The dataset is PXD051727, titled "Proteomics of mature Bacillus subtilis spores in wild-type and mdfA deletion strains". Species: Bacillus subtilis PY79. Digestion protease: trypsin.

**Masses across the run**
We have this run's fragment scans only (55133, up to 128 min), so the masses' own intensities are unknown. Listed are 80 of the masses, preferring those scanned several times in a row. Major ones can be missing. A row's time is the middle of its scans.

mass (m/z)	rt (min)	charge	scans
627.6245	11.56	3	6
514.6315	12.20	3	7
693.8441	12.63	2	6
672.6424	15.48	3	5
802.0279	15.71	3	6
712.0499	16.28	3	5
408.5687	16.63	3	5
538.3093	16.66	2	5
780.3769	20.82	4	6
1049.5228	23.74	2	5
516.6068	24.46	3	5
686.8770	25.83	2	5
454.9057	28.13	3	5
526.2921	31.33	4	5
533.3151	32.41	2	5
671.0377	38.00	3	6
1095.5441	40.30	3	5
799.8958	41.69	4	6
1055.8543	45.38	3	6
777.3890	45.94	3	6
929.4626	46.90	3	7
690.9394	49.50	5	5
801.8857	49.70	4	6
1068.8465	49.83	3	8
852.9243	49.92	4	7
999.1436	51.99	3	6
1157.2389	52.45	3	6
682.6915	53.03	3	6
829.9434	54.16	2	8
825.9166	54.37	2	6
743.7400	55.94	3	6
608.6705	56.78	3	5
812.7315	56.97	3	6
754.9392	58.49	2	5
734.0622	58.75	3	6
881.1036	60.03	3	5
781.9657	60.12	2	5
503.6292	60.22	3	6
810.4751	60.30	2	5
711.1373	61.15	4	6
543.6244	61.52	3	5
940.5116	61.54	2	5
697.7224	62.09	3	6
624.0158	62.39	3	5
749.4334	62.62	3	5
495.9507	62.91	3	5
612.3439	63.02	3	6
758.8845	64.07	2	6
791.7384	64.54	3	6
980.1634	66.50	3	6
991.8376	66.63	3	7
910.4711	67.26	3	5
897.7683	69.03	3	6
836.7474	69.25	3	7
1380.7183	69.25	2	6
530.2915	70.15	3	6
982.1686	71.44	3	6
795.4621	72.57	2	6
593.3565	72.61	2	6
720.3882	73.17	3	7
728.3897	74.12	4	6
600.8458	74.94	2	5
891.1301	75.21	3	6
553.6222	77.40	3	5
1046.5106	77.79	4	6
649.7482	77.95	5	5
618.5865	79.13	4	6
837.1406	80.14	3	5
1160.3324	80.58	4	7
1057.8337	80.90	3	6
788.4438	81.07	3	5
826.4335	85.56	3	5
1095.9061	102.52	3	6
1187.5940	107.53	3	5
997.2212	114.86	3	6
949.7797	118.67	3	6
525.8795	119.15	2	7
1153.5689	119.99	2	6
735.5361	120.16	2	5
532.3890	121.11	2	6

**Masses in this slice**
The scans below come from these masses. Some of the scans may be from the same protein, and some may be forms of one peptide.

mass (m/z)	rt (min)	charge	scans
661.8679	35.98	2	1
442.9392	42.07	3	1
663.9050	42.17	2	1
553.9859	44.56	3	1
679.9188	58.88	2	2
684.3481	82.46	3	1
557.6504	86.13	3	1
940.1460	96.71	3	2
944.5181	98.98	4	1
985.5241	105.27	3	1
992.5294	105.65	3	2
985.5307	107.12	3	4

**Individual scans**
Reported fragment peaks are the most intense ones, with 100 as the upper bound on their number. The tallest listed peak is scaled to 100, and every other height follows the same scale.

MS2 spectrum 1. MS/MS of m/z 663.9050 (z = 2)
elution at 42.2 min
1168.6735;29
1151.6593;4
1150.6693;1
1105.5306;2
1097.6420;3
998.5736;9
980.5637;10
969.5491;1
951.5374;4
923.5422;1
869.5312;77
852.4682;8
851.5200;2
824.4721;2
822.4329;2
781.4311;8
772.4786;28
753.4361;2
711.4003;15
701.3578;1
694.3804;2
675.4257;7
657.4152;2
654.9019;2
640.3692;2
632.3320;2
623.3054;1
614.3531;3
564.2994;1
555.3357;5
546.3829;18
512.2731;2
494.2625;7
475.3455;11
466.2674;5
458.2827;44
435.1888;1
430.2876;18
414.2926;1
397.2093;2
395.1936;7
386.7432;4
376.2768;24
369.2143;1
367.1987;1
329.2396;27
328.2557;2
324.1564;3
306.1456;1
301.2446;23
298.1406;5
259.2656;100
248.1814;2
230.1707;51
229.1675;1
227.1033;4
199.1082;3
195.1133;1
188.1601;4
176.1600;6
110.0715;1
Explained peaks: 195.1133: int PP; 199.1082: int EP-CO; 227.1033: int EP; 230.1707: cleaved tag; 298.1406: int PEA; 301.2446: a1; 306.1456: int EPP-H2O; 324.1564: int EPP; 329.2396: b1; 376.2768: y1; 386.7432: y5++; 395.1936: int PPEA; 397.2093: int PEAV; 430.2876: a2; 458.2827: b2; 475.3455: y2; 494.2625: int PPEAV; 546.3829: y3; 555.3357: b3; 654.9019: p-H2O++; 657.4152: y4-H2O; 675.4257: y4; 753.4361: a5; 772.4786: y5; 781.4311: b5; 824.4721: a6; 851.5200: y6-H2O; 852.4682: b6; 869.5312: y6; 923.5422: a7; 951.5374: b7; 980.5637: y7-H2O; 998.5736: y7
Top candidate: [+229.1629]-VEPPEAVK[+229.1629]
Match confidence: secure
Alternatives: -
Protein: Oligopeptide transport ATP-binding protein OppD (oppD, P24136)

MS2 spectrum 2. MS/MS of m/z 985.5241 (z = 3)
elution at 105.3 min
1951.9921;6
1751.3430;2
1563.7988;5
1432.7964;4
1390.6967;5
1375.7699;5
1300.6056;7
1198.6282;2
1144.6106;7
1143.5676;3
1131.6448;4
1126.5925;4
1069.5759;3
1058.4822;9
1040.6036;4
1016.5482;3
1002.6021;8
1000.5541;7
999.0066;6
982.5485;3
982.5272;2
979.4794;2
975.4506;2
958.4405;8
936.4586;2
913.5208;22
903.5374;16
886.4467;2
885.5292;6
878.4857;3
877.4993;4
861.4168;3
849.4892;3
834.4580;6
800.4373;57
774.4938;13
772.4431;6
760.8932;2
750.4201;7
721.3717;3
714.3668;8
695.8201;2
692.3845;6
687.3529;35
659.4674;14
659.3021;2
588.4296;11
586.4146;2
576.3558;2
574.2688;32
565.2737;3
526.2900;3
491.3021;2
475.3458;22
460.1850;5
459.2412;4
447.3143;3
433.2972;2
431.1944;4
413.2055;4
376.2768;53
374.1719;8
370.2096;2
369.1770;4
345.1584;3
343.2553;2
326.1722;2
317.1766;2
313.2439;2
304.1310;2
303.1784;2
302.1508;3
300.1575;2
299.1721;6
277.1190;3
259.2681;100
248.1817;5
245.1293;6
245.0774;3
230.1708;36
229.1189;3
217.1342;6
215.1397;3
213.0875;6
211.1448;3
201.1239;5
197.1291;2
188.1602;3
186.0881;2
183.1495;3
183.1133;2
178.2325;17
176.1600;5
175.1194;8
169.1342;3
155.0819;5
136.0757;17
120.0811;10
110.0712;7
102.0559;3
Explained peaks: 102.0559: immonium E; 120.0811: immonium F; 136.0757: immonium Y; 155.0819: int GP; 183.1133: int IS-H2O; 197.1291: int TI-H2O; 201.1239: int IS; 215.1397: int TI; 217.1342: int PF-CO; 229.1189: int DI; 230.1708: cleaved tag; 245.0774: int ED; 245.1293: int PF; 277.1190: int FE; 300.1575: int DAL; 302.1508: int GPF; 374.1719: int PFE; 376.2768: y1; 431.1944: int GPFE; 459.2412: b2; 475.3458: y2; 574.2688: b3; 588.4296: y3; 659.4674: y4; 687.3529: b4; 772.4431: a5; 774.4938: y5; 800.4373: b5; 885.5292: y6-H2O; 903.5374: y6; 913.5208: b6; 982.5485: b7-H2O; 1000.5541: b7; 1002.6021: y7; 1069.5759: b8-H2O; 1126.5925: b9-H2O; 1131.6448: y8; 1144.6106: b9; 1375.7699: y10; 1390.6967: b11-H2O; 1432.7964: y11; 1951.9921: b16
Top candidate: [+229.1629]-NDDIIISSGYTIGPFEVEDALVK[+229.1629] selected as M+1
Match confidence: probable
Alternatives: -
Protein: Uncharacterized acyl--CoA ligase YtcI (ytcI, C0SPB0)

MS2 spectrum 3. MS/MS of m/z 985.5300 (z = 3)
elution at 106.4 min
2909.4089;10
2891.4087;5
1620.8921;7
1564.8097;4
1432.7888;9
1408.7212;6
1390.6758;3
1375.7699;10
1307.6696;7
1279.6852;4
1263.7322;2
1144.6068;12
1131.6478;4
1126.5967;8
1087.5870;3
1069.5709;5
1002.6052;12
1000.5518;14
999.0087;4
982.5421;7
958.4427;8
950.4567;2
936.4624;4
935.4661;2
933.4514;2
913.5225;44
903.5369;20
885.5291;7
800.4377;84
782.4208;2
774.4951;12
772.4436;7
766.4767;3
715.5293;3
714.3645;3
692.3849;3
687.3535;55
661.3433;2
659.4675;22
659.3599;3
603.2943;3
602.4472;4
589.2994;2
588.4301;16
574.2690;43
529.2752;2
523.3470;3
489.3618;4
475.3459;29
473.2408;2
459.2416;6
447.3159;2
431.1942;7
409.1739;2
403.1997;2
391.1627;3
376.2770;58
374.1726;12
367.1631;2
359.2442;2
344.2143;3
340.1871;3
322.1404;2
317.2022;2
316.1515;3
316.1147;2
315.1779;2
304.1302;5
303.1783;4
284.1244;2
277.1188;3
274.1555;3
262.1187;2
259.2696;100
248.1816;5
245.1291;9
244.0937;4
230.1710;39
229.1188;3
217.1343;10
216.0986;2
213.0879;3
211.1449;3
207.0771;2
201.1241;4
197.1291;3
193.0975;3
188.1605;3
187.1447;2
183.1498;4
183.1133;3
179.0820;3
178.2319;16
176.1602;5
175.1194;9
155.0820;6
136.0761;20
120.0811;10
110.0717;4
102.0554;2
Explained peaks: 102.0554: immonium E; 120.0811: immonium F; 136.0761: immonium Y; 155.0820: int GP; 183.1133: int IS-H2O; 201.1241: int IS; 217.1343: int PF-CO; 229.1188: int DI; 230.1710: cleaved tag; 245.1291: int PF; 277.1188: int FE; 304.1302: int GYT-H2O; 316.1147: int EDA; 322.1404: int GYT; 344.2143: b1; 374.1726: int PFE; 376.2770: y1; 409.1739: int SGYT; 431.1942: int GPFE; 459.2416: b2; 473.2408: int PFEV; 475.3459: y2; 574.2690: b3; 588.4301: y3; 659.3599: a4; 659.4675: y4; 687.3535: b4; 772.4436: a5; 774.4951: y5; 782.4208: b5-H2O; 800.4377: b5; 885.5291: y6-H2O; 903.5369: y6; 913.5225: b6; 982.5421: b7-H2O; 1000.5518: b7; 1002.6052: y7; 1069.5709: b8-H2O; 1087.5870: b8; 1126.5967: b9-H2O; 1131.6478: y8; 1144.6068: b9; 1279.6852: a10; 1307.6696: b10; 1375.7699: y10; 1408.7212: b11; 1432.7888: y11
Top candidate: [+229.1629]-NDDIIISSGYTIGPFEVEDALVK[+229.1629] selected as M+1
Match confidence: secure
Alternatives: -
Protein: Uncharacterized acyl--CoA ligase YtcI (ytcI, C0SPB0)

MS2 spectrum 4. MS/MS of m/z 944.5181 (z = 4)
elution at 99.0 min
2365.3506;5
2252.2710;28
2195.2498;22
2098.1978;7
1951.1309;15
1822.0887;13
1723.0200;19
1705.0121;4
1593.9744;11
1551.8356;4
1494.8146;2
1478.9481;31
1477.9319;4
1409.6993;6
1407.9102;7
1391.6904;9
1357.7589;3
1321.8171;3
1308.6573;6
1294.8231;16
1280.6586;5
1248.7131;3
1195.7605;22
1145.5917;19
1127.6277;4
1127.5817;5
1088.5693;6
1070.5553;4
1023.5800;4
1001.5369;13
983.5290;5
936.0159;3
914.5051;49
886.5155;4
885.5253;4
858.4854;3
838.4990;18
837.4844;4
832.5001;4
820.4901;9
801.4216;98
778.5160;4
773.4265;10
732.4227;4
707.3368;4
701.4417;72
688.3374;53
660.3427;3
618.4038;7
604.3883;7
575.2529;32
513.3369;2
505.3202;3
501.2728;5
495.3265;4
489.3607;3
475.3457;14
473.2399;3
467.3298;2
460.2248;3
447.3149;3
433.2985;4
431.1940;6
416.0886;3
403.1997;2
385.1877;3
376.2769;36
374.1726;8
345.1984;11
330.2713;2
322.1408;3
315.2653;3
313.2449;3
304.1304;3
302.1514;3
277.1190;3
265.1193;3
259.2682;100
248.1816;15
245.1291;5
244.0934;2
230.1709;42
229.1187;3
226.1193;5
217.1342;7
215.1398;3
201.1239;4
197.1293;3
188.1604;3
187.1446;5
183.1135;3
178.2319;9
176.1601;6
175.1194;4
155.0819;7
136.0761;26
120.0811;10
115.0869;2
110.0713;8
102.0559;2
Explained peaks: 102.0559: immonium E; 110.0713: immonium H; 120.0811: immonium F; 136.0761: immonium Y; 155.0819: int GP; 183.1135: int IS-H2O; 187.1446: int TI-CO; 197.1293: int TI-H2O; 201.1239: int IS; 215.1398: int TI; 217.1342: int PF-CO; 229.1187: int DI; 230.1709: cleaved tag; 245.1291: int PF; 265.1193: int YT; 277.1190: int FE; 302.1514: int GPF; 304.1304: int GYT-H2O; 322.1408: int GYT; 345.1984: b1; 374.1726: int PFE; 376.2769: y1; 431.1940: int GPFE; 460.2248: b2; 467.3298: int K[+229.1629]H-CO; 473.2399: int PFEV; 475.3457: y2; 495.3265: int K[+229.1629]H; 575.2529: b3; 604.3883: y3; 660.3427: a4; 688.3374: b4; 701.4417: y4; 732.4227: y15+++; 773.4265: a5; 801.4216: b5; 820.4901: y5-H2O; 838.4990: y5; 886.5155: a6; 914.5051: b6; 983.5290: b7-H2O; 1001.5369: b7; 1070.5553: b8-H2O; 1088.5693: b8; 1127.5817: b9-H2O; 1145.5917: b9; 1195.7605: y6; 1280.6586: a10; 1294.8231: y7; 1308.6573: b10; 1391.6904: b11-H2O; 1407.9102: y8; 1409.6993: b11; 1478.9481: y9; 1593.9744: y10; 1705.0121: y11-H2O; 1723.0200: y11; 1822.0887: y12; 1951.1309: y13; 2098.1978: y14; 2195.2498: y15; 2252.2710: y16; 2365.3506: y17
Top candidate: [+229.1629]-N[+0.9840]DDIIISSGYTIGPFEVEDALVK[+229.1629]HPEVK[+229.1629] selected as M+1
Match confidence: probable
Alternatives: -
Protein: Uncharacterized acyl--CoA ligase YtcI (ytcI, C0SPB0)

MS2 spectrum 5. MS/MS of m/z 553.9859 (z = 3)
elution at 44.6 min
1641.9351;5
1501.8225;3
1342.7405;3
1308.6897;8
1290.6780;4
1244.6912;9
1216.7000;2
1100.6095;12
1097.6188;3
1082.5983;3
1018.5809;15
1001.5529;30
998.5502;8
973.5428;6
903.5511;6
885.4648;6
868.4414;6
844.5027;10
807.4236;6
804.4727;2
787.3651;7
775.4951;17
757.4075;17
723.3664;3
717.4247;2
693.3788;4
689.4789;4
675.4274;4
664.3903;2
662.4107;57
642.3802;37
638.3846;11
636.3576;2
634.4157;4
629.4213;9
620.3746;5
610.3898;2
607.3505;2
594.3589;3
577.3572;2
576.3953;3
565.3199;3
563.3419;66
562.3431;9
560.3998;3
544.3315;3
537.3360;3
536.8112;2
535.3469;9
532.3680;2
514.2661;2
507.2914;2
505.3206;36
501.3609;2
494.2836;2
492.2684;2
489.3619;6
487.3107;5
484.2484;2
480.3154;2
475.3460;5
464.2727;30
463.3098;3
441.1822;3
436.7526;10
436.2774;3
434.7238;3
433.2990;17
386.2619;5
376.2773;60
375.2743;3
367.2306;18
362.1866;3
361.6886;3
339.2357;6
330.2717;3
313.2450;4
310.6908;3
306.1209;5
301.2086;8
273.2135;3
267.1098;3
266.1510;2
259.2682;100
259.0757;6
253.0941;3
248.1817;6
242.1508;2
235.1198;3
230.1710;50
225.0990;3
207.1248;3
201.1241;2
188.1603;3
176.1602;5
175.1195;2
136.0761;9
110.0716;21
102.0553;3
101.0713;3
Explained peaks: 101.0713: immonium Q; 102.0553: immonium E; 110.0716: immonium H; 136.0761: immonium Y; 225.0990: int N[+0.9840]H-CO; 230.1710: cleaved tag; 242.1508: int LQ; 253.0941: int N[+0.9840]H; 267.1098: int HE; 273.2135: a1; 301.2086: b1; 376.2773: y1; 434.7238: y5-NH3++; 436.2774: a2; 464.2727: b2; 487.3107: y2-H2O; 505.3206: y2; 535.3469: a3; 563.3419: b3; 634.4157: a4; 642.3802: y3; 662.4107: b4; 757.4075: y4; 775.4951: b5; 868.4414: y5-NH3; 885.4648: y5; 903.5511: b6; 998.5502: y6; 1001.5529: b7-NH3; 1018.5809: b7; 1097.6188: y7
Top candidate: [+229.1629]-AYVVLQN[+0.9840]HEK[+229.1629]
Match confidence: secure
Alternatives: -
Protein: Uncharacterized acyl--CoA ligase YtcI (ytcI, C0SPB0)

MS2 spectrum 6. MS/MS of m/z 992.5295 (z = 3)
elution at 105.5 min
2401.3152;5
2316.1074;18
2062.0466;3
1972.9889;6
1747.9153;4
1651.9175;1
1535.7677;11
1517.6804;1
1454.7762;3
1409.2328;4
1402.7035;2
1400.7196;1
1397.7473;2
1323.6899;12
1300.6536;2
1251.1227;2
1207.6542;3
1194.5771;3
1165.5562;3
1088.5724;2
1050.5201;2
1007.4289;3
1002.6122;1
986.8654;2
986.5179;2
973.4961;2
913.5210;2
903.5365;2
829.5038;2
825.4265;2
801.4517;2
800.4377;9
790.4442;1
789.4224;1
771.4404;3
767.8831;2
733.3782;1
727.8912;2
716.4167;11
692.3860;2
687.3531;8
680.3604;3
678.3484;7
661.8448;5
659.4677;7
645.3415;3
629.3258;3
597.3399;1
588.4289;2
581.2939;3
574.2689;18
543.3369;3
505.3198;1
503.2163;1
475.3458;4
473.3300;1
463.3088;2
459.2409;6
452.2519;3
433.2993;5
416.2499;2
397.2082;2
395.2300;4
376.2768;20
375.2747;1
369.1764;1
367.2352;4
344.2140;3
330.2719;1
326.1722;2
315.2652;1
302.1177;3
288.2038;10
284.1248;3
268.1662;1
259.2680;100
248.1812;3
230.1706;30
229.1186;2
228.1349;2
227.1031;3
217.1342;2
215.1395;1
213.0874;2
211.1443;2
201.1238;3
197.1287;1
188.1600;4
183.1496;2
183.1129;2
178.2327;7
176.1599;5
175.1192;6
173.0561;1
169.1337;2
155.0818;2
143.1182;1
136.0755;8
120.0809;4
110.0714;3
Explained peaks: 120.0809: immonium F; 136.0755: immonium Y; 230.1706: cleaved tag; 268.1662: int IGP; 344.2140: b1; 376.2768: y1; 459.2409: b2; 475.3458: y2; 574.2689: b3; 588.4289: y3; 659.4677: y4; 687.3531: b4; 727.8912: y11++; 800.4377: b5; 903.5365: y6; 913.5210: b6; 986.5179: p-H2O+++; 1002.6122: y7; 1088.5724: y18++; 1397.7473: y10; 1454.7762: y11
Top candidate: [+229.1629]-NDDIIISSGYTIGPFEVEDALVK[+229.1629], carrying a sodium ion in place of a proton (+21.982 Da) at an undetermined site
Match confidence: probable
Alternatives: -
Protein: Uncharacterized acyl--CoA ligase YtcI (ytcI, C0SPB0)

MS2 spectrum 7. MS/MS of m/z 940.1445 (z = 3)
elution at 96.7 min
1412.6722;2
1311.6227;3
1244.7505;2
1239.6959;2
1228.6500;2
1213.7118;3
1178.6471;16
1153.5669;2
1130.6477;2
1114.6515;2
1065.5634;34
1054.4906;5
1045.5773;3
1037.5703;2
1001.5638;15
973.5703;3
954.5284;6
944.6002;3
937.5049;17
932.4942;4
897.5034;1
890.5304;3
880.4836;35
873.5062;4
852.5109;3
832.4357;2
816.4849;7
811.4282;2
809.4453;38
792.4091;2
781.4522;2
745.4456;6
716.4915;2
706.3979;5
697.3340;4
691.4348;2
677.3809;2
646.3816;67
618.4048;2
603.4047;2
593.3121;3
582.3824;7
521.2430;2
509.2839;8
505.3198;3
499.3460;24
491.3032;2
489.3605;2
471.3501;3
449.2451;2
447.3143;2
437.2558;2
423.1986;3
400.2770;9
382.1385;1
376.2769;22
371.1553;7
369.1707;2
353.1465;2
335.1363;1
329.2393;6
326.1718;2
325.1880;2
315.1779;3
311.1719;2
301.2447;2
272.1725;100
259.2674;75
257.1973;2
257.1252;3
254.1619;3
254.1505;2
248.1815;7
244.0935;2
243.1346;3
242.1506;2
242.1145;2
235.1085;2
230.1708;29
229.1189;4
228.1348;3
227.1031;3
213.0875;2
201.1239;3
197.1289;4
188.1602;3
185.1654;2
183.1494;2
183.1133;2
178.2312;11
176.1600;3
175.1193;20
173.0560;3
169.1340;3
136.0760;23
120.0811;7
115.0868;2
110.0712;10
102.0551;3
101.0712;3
Explained peaks: 101.0712: immonium Q; 102.0551: immonium E; 120.0811: immonium F; 136.0760: immonium Y; 175.1193: y1; 183.1133: int TV-H2O; 201.1239: int TV; 213.0875: int DP; 229.1189: int VE; 230.1708: cleaved tag; 235.1085: int YA; 242.1506: int QI; 243.1346: int EI; 254.1619: y2-H2O; 257.1252: int AGQ; 272.1725: y2; 301.2447: a1; 329.2393: b1; 400.2770: b2; 471.3501: a3; 499.3460: b3; 582.3824: b4-CH4SO; 646.3816: b4; 697.3340: y5; 745.4456: b5-CH4SO; 781.4522: a5; 792.4091: y6-H2O; 809.4453: b5; 816.4849: b6-CH4SO; 873.5062: b7-CH4SO; 880.4836: b6; 937.5049: b7; 1001.5638: b8-CH4SO; 1037.5703: a8; 1054.4906: y8; 1065.5634: b8; 1114.6515: b9-CH4SO; 1178.6471: b9; 1213.7118: b10-CH4SO; 1311.6227: y11; 1412.6722: y12
Top candidate: [+229.1629]-VAVM[+15.9949]YAGQIVETGTVDEIFYDPR
Match confidence: secure
Alternatives: -
Protein: Oligopeptide transport ATP-binding protein OppD (oppD, P24136)

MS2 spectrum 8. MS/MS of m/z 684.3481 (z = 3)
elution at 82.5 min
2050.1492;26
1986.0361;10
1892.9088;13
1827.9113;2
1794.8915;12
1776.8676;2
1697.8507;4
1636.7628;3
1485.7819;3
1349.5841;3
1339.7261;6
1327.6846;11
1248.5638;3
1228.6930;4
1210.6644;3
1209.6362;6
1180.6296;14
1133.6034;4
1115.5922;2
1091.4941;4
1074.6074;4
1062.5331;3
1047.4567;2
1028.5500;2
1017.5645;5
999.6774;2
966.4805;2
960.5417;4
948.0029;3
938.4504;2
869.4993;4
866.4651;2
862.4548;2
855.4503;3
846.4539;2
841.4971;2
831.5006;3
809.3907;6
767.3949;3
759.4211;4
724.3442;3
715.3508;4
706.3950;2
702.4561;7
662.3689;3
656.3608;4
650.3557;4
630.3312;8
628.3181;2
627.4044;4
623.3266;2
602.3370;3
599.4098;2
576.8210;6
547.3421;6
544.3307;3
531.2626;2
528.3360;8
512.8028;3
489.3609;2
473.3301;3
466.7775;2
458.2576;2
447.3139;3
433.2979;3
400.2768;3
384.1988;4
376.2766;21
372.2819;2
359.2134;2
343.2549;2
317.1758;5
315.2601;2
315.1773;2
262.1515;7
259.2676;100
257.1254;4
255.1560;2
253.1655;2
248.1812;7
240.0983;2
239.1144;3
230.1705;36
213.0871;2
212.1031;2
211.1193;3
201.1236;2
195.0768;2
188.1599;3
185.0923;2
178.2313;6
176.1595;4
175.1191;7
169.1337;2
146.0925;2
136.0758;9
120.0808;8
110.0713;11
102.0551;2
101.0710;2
Explained peaks: 102.0551: immonium E; 120.0808: immonium F; 136.0758: immonium Y; 175.1191: y1; 230.1705: cleaved tag; 262.1515: y2; 702.4561: b2; 724.3442: y5; 831.5006: b3; 960.5417: b4; 1017.5645: b5; 1091.4941: y8; 1180.6296: b6; 1327.6846: b7; 1349.5841: y10
Top candidate: [+229.1629]-K[+229.1629]DEEGYFWFESR
Match confidence: probable
Alternatives: -
Protein: Uncharacterized acyl--CoA ligase YtcI (ytcI, C0SPB0)

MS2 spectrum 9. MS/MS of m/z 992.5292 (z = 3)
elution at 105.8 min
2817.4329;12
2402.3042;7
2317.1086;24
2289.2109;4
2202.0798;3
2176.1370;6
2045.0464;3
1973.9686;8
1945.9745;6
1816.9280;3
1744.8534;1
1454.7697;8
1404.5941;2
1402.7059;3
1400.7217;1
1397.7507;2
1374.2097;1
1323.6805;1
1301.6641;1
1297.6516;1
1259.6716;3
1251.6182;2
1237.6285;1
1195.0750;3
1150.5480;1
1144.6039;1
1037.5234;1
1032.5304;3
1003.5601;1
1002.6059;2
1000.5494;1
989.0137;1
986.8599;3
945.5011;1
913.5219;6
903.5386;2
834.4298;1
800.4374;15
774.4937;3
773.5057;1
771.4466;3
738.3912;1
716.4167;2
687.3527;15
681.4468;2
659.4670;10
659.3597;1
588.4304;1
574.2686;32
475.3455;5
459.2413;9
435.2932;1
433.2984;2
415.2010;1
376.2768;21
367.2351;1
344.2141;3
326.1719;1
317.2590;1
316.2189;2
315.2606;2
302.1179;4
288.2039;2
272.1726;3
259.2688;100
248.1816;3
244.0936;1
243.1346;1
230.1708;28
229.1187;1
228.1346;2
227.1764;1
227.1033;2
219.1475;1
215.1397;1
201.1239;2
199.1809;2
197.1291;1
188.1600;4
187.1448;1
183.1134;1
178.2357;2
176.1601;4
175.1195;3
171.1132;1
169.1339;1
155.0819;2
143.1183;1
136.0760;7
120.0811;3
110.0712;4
Same precursor as scan 6 and at about the same time. Shared peaks include scan 6's y1, y2, y3, y4, y6, y7, y10 and y11.
Explained peaks: 120.0811: immonium F; 136.0760: immonium Y; 143.1183: int IG-CO; 155.0819: int GP; 171.1132: int IG; 183.1134: int IS-H2O; 187.1448: int TI-CO; 197.1291: int TI-H2O; 199.1809: int II-CO; 201.1239: int IS; 215.1397: int TI; 227.1764: int II; 229.1187: int DI; 230.1708: cleaved tag; 316.2189: a1; 344.2141: b1; 376.2768: y1; 459.2413: b2; 475.3455: y2; 574.2686: b3; 588.4304: y3; 659.3597: a4; 659.4670: y4; 687.3527: b4; 774.4937: y5; 800.4374: b5; 903.5386: y6; 913.5219: b6; 986.8599: p-NH3+++; 1000.5494: b7; 1002.6059: y7; 1144.6039: b9; 1397.7507: y10; 1454.7697: y11; 1945.9745: a16; 1973.9686: b16; 2045.0464: y17-H2O; 2176.1370: y18; 2202.0798: b18; 2289.2109: y19; 2317.1086: b19; 2402.3042: y20
Top candidate: [+229.1629]-NDDIIISSGYTIGPFEVEDALVK[+229.1629] plus a sodium ion in place of a proton (+21.982 Da), site not determined
Match confidence: probable
Alternatives: -
Protein: Uncharacterized acyl--CoA ligase YtcI (ytcI, C0SPB0)

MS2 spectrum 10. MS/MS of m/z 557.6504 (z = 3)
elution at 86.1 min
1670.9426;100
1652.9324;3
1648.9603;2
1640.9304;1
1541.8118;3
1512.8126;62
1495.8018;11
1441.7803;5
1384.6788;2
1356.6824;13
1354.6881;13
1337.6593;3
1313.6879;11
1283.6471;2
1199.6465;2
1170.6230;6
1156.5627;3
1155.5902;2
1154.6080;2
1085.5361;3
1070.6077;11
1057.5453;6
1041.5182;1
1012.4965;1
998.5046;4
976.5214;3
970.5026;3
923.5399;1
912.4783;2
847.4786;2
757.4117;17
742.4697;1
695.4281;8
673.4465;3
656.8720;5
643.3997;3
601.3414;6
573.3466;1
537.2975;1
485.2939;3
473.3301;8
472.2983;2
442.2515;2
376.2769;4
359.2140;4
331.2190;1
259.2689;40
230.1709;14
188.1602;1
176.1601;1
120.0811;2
Explained peaks: 120.0811: immonium F; 230.1709: cleaved tag; 331.2190: a1; 359.2140: b1; 376.2769: y1; 472.2983: b2; 473.3301: y2; 573.3466: a3; 601.3414: b3; 656.8720: y9++; 673.4465: y4; 847.4786: b5; 923.5399: y6; 970.5026: a6; 998.5046: b6; 1057.5453: a7; 1070.6077: y7; 1085.5361: b7; 1199.6465: y8; 1670.9426: p
Top candidate: [+229.1629]-EIEFVESLPK[+229.1629] with a sodium ion in place of a proton (+21.982 Da); the site is not settled
Match confidence: uncertain
Alternatives: -
Protein: Uncharacterized acyl--CoA ligase YtcI (ytcI, C0SPB0), if the peptide is right

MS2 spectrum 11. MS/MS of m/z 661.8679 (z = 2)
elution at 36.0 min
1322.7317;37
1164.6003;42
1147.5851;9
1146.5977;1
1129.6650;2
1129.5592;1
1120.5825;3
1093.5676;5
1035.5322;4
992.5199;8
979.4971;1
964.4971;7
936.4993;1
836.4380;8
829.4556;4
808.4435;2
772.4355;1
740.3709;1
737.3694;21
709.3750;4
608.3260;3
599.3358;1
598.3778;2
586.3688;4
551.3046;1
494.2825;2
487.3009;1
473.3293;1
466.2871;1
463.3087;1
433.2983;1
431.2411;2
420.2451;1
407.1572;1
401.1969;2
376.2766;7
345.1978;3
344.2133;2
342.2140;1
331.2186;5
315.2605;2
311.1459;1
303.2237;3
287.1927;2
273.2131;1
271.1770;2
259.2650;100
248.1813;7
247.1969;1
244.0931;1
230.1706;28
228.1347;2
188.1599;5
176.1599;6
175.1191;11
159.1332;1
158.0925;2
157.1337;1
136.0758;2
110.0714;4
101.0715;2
Explained peaks: 101.0715: immonium Q; 136.0758: immonium Y; 158.0925: y1-NH3; 175.1191: y1; 230.1706: cleaved tag; 244.0931: int GGE; 271.1770: y2-NH3; 303.2237: a1; 331.2186: b1; 342.2140: y3-NH3; 407.1572: int YGGE; 466.2871: a2; 487.3009: y4; 494.2825: b2; 551.3046: b3; 586.3688: y5; 608.3260: b4; 709.3750: a5; 737.3694: b5; 772.4355: y7; 808.4435: a6; 829.4556: y8; 836.4380: b6; 936.4993: a7; 964.4971: b7; 992.5199: y9; 1035.5322: b8; 1322.7317: p
Top candidate: [+229.1629]-TYGGEVQAIR
Match confidence: secure
Alternatives: -
Protein: Oligopeptide transport ATP-binding protein OppD (oppD, P24136)

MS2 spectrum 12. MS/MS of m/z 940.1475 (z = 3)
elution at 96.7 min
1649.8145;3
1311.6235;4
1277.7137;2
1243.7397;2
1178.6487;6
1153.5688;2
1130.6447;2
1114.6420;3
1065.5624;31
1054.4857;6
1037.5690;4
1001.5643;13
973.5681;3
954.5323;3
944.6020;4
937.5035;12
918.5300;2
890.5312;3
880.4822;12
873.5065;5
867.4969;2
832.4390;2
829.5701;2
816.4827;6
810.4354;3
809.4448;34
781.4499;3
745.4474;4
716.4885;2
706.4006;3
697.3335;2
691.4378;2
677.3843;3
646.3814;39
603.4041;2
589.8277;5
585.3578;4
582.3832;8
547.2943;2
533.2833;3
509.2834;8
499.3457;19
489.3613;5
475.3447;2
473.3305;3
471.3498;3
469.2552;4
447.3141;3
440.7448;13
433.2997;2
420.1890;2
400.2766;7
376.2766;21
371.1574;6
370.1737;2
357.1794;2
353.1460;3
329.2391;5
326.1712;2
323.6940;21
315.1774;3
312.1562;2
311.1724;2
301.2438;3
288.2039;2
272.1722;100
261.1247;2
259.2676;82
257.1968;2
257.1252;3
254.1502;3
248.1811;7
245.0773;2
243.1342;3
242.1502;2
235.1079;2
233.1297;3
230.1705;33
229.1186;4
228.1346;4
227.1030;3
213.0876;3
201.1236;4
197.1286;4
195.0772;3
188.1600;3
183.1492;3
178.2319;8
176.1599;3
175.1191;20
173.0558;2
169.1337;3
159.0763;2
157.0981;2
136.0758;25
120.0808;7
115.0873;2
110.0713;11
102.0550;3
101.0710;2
Same precursor as scan 7 and at about the same time. Recurring here: scan 7's b7, b8, b9, y1, y2, y5, y8 and y11.
Explained peaks: 101.0710: immonium Q; 102.0550: immonium E; 120.0808: immonium F; 136.0758: immonium Y; 159.0763: int TG; 175.1191: y1; 201.1236: int TV; 213.0876: int DP; 229.1186: int VE; 230.1705: cleaved tag; 235.1079: int YA; 242.1502: int QI; 243.1342: int EI; 245.0773: int DE; 257.1252: int AGQ; 272.1722: y2; 301.2438: a1; 329.2391: b1; 370.1737: y3-NH3; 400.2766: b2; 420.1890: int YAGQ; 471.3498: a3; 499.3457: b3; 582.3832: b4-CH4SO; 646.3814: b4; 697.3335: y5; 745.4474: b5-CH4SO; 781.4499: a5; 809.4448: b5; 816.4827: b6-CH4SO; 873.5065: b7-CH4SO; 880.4822: b6; 937.5035: b7; 1001.5643: b8-CH4SO; 1037.5690: a8; 1054.4857: y8; 1065.5624: b8; 1114.6420: b9-CH4SO; 1178.6487: b9; 1277.7137: b10; 1311.6235: y11
Top candidate: [+229.1629]-VAVM[+15.9949]YAGQIVETGTVDEIFYDPR
Match confidence: secure
Alternatives: -
Protein: Oligopeptide transport ATP-binding protein OppD (oppD, P24136)

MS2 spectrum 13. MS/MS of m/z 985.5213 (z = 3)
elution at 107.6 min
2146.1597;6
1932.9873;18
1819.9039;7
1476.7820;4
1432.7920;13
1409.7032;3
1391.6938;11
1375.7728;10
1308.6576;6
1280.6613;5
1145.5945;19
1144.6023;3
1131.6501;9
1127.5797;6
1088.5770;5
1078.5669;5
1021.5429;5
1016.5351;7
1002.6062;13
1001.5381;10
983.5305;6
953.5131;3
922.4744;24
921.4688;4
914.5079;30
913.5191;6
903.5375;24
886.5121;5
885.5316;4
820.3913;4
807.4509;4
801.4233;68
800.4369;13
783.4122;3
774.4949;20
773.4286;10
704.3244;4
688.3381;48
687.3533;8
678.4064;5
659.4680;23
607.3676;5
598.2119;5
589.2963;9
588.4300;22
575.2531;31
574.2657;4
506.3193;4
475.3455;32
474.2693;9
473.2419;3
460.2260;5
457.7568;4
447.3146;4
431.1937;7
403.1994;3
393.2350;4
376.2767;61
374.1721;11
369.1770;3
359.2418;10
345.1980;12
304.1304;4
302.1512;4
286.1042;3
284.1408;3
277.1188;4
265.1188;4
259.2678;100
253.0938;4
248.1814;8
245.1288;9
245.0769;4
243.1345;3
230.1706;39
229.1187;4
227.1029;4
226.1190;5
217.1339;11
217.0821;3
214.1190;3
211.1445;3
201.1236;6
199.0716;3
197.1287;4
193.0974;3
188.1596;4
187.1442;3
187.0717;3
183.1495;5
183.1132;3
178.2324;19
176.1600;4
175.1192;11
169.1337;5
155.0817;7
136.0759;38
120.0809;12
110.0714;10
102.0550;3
Compared with scan 9, this peptide measures about 21.02 Da lighter. The peaks in common include scan 9's y1, y2, y3, y4, y5, y6 and y7.
Explained peaks: 102.0550: immonium E; 120.0809: immonium F; 136.0759: immonium Y; 155.0817: int GP; 183.1132: int IS-H2O; 187.0717: int DA; 201.1236: int IS; 217.0821: int ED-CO; 217.1339: int PF-CO; 229.1187: int DI; 230.1706: cleaved tag; 245.0769: int ED; 245.1288: int PF; 265.1188: int YT; 277.1188: int FE; 302.1512: int GPF; 345.1980: b1; 374.1721: int PFE; 376.2767: y1; 431.1937: int GPFE; 460.2260: b2; 473.2419: int PFEV; 475.3455: y2; 575.2531: b3; 588.4300: y3; 659.4680: y4; 688.3381: b4; 773.4286: a5; 774.4949: y5; 783.4122: b5-H2O; 801.4233: b5; 885.5316: y6-H2O; 886.5121: y6-NH3; 903.5375: y6; 914.5079: b6; 983.5305: b7-H2O; 1001.5381: b7; 1002.6062: y7; 1088.5770: b8; 1127.5797: b9-H2O; 1131.6501: y8; 1145.5945: b9; 1280.6613: a10; 1308.6576: b10; 1375.7728: y10; 1391.6938: b11-H2O; 1409.7032: b11; 1432.7920: y11
Top candidate: [+229.1629]-N[+0.9840]DDIIISSGYTIGPFEVEDALVK[+229.1629]
Match confidence: secure
Alternatives: -
Protein: Uncharacterized acyl--CoA ligase YtcI (ytcI, C0SPB0)

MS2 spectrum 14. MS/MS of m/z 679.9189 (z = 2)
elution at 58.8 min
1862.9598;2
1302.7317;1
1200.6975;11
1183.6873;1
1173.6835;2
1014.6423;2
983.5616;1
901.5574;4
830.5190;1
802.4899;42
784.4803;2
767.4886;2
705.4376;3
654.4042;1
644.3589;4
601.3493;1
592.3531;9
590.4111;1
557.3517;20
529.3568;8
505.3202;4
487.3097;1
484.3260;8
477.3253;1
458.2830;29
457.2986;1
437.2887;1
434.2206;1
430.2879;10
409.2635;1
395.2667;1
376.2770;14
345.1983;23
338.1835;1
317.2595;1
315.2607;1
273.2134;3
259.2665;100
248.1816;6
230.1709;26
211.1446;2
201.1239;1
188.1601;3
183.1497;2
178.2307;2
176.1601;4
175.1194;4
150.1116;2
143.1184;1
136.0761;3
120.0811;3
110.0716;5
Explained peaks: 183.1497: int PL-CO; 201.1239: int LS; 211.1446: int PL; 230.1709: cleaved tag; 345.1983: b1; 376.2770: y1; 430.2879: a2; 458.2830: b2; 487.3097: y2-H2O; 505.3202: y2; 529.3568: a3; 557.3517: b3; 592.3531: y3; 654.4042: b4; 705.4376: y4; 767.4886: b5; 784.4803: y5-H2O; 802.4899: y5; 901.5574: y6; 983.5616: b7; 1014.6423: y7
Top candidate: [+229.1629]-DLVPLSEK[+229.1629]
Match confidence: secure
Alternatives: -
Protein: Oligopeptide transport ATP-binding protein OppD (oppD, P24136)

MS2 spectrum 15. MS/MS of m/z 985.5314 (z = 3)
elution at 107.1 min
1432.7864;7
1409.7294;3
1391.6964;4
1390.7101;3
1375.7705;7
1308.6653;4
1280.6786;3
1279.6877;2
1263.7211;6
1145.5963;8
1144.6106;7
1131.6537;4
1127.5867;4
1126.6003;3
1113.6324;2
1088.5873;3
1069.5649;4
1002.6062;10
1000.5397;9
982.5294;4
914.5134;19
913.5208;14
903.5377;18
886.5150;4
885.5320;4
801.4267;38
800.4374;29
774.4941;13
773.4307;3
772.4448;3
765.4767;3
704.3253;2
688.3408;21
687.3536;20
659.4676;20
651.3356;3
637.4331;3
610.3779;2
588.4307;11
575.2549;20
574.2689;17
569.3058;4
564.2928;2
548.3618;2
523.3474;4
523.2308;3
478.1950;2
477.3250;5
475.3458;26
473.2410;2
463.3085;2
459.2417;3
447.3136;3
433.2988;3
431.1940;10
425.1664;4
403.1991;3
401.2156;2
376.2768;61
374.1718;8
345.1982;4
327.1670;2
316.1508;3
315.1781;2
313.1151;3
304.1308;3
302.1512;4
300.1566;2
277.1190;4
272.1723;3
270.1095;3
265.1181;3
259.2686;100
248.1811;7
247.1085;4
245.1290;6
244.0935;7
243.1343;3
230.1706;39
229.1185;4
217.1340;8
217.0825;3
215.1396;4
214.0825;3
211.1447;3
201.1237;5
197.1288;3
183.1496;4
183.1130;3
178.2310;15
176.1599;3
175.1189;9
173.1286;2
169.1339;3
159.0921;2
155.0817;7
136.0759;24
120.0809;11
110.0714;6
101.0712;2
Explained peaks: 120.0809: immonium F; 136.0759: immonium Y; 155.0817: int GP; 173.1286: int IS-CO; 183.1130: int IS-H2O; 197.1288: int TI-H2O; 201.1237: int IS; 215.1396: int TI; 217.1340: int PF-CO; 229.1185: int DI; 230.1706: cleaved tag; 245.1290: int PF; 247.1085: int YT-H2O; 265.1181: int YT; 277.1190: int FE; 300.1566: int DAL; 302.1512: int GPF; 374.1718: int PFE; 376.2768: y1; 431.1940: int GPFE; 459.2417: b2; 473.2410: int PFEV; 475.3458: y2; 574.2689: b3; 588.4307: y3; 659.4676: y4; 687.3536: b4; 772.4448: a5; 774.4941: y5; 800.4374: b5; 885.5320: y6-H2O; 886.5150: y6-NH3; 903.5377: y6; 913.5208: b6; 1002.6062: y7; 1113.6324: y8-H2O; 1126.6003: b9-H2O; 1127.5867: b9-NH3; 1131.6537: y8; 1144.6106: b9; 1375.7705: y10; 1390.7101: b11-H2O; 1391.6964: b11-NH3; 1432.7864: y11
Top candidate: [+229.1629]-NDDIIISSGYTIGPFEVEDALVK[+229.1629] selected as M+1
Match confidence: probable
Alternatives: -
Protein: Uncharacterized acyl--CoA ligase YtcI (ytcI, C0SPB0)

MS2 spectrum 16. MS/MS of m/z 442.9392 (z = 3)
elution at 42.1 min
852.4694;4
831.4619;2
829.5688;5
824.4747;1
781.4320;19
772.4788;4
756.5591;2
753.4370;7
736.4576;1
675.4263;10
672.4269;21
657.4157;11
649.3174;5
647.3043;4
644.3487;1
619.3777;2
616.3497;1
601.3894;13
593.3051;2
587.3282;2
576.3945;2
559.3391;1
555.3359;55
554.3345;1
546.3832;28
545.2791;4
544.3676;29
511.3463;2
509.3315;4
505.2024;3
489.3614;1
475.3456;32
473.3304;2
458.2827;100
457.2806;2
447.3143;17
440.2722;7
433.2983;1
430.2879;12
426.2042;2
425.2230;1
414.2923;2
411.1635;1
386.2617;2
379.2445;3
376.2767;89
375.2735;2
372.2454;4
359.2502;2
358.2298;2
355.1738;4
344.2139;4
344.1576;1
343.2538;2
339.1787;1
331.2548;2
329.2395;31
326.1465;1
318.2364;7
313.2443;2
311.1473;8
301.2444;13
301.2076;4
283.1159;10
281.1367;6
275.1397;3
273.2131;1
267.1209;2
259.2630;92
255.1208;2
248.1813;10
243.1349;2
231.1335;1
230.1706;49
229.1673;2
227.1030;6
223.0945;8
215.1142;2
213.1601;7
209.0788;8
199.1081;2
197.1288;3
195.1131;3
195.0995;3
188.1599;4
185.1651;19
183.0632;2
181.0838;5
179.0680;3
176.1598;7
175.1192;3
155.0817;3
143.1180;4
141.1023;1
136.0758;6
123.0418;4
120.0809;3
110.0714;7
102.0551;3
Same neutral mass as scan 1, at another charge and at about the same time. Recurring here: that scan's b3, b5, b6, y1, y2, y3, y4 and y5.
Explained peaks: 102.0551: immonium E; 195.1131: int PP; 199.1081: int EP-CO; 227.1030: int EP; 230.1706: cleaved tag; 301.2444: a1; 329.2395: b1; 359.2502: y1-NH3; 376.2767: y1; 430.2879: a2; 440.2722: b2-H2O; 458.2827: b2; 475.3456: y2; 546.3832: y3; 555.3359: b3; 657.4157: y4-H2O; 675.4263: y4; 753.4370: a5; 772.4788: y5; 781.4320: b5; 824.4747: a6; 852.4694: b6
Top candidate: [+229.1629]-VEPPEAVK[+229.1629]
Match confidence: secure
Alternatives: -
Protein: Oligopeptide transport ATP-binding protein OppD (oppD, P24136)

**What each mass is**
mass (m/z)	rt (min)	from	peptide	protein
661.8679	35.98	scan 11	[+229.1629]-TYGGEVQAIR	oppD
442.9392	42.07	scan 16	[+229.1629]-VEPPEAVK[+229.1629]	oppD
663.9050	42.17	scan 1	[+229.1629]-VEPPEAVK[+229.1629]	oppD
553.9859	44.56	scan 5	[+229.1629]-AYVVLQN[+0.9840]HEK[+229.1629]	ytcI
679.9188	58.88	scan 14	[+229.1629]-DLVPLSEK[+229.1629]	oppD
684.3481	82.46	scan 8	[+229.1629]-K[+229.1629]DEEGYFWFESR	ytcI
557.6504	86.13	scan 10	[+229.1629]-EIEFVESLPK[+229.1629] and a sodium ion in place of a proton (+21.982 Da), position not fixed by the fragments (only a guess)	ytcI, if the peptide is right
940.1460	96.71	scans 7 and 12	[+229.1629]-VAVM[+15.9949]YAGQIVETGTVDEIFYDPR	oppD
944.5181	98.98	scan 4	[+229.1629]-N[+0.9840]DDIIISSGYTIGPFEVEDALVK[+229.1629]HPEVK[+229.1629] selected as M+1	ytcI
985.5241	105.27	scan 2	[+229.1629]-NDDIIISSGYTIGPFEVEDALVK[+229.1629] selected as M+1	ytcI
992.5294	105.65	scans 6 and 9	[+229.1629]-NDDIIISSGYTIGPFEVEDALVK[+229.1629] with a sodium ion in place of a proton (+21.982 Da); the site is not settled	ytcI
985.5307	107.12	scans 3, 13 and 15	[+229.1629]-NDDIIISSGYTIGPFEVEDALVK[+229.1629] selected as M+1	ytcI

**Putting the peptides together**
- Scans 1, 7, 11, 12, 14 and 16: 4 peptides of Oligopeptide transport ATP-binding protein OppD (oppD, P24136). These scans cover residues 19-28, 79-86, 229-251 and 331-338 of its 358 residues.
- Scans 2, 3, 4, 5, 6, 8, 9, 13 and 15: 4 peptides of Uncharacterized acyl--CoA ligase YtcI (ytcI, C0SPB0). These scans cover residues 405-444 and 462-471 of its 529 residues. Scan 10 may belong here too.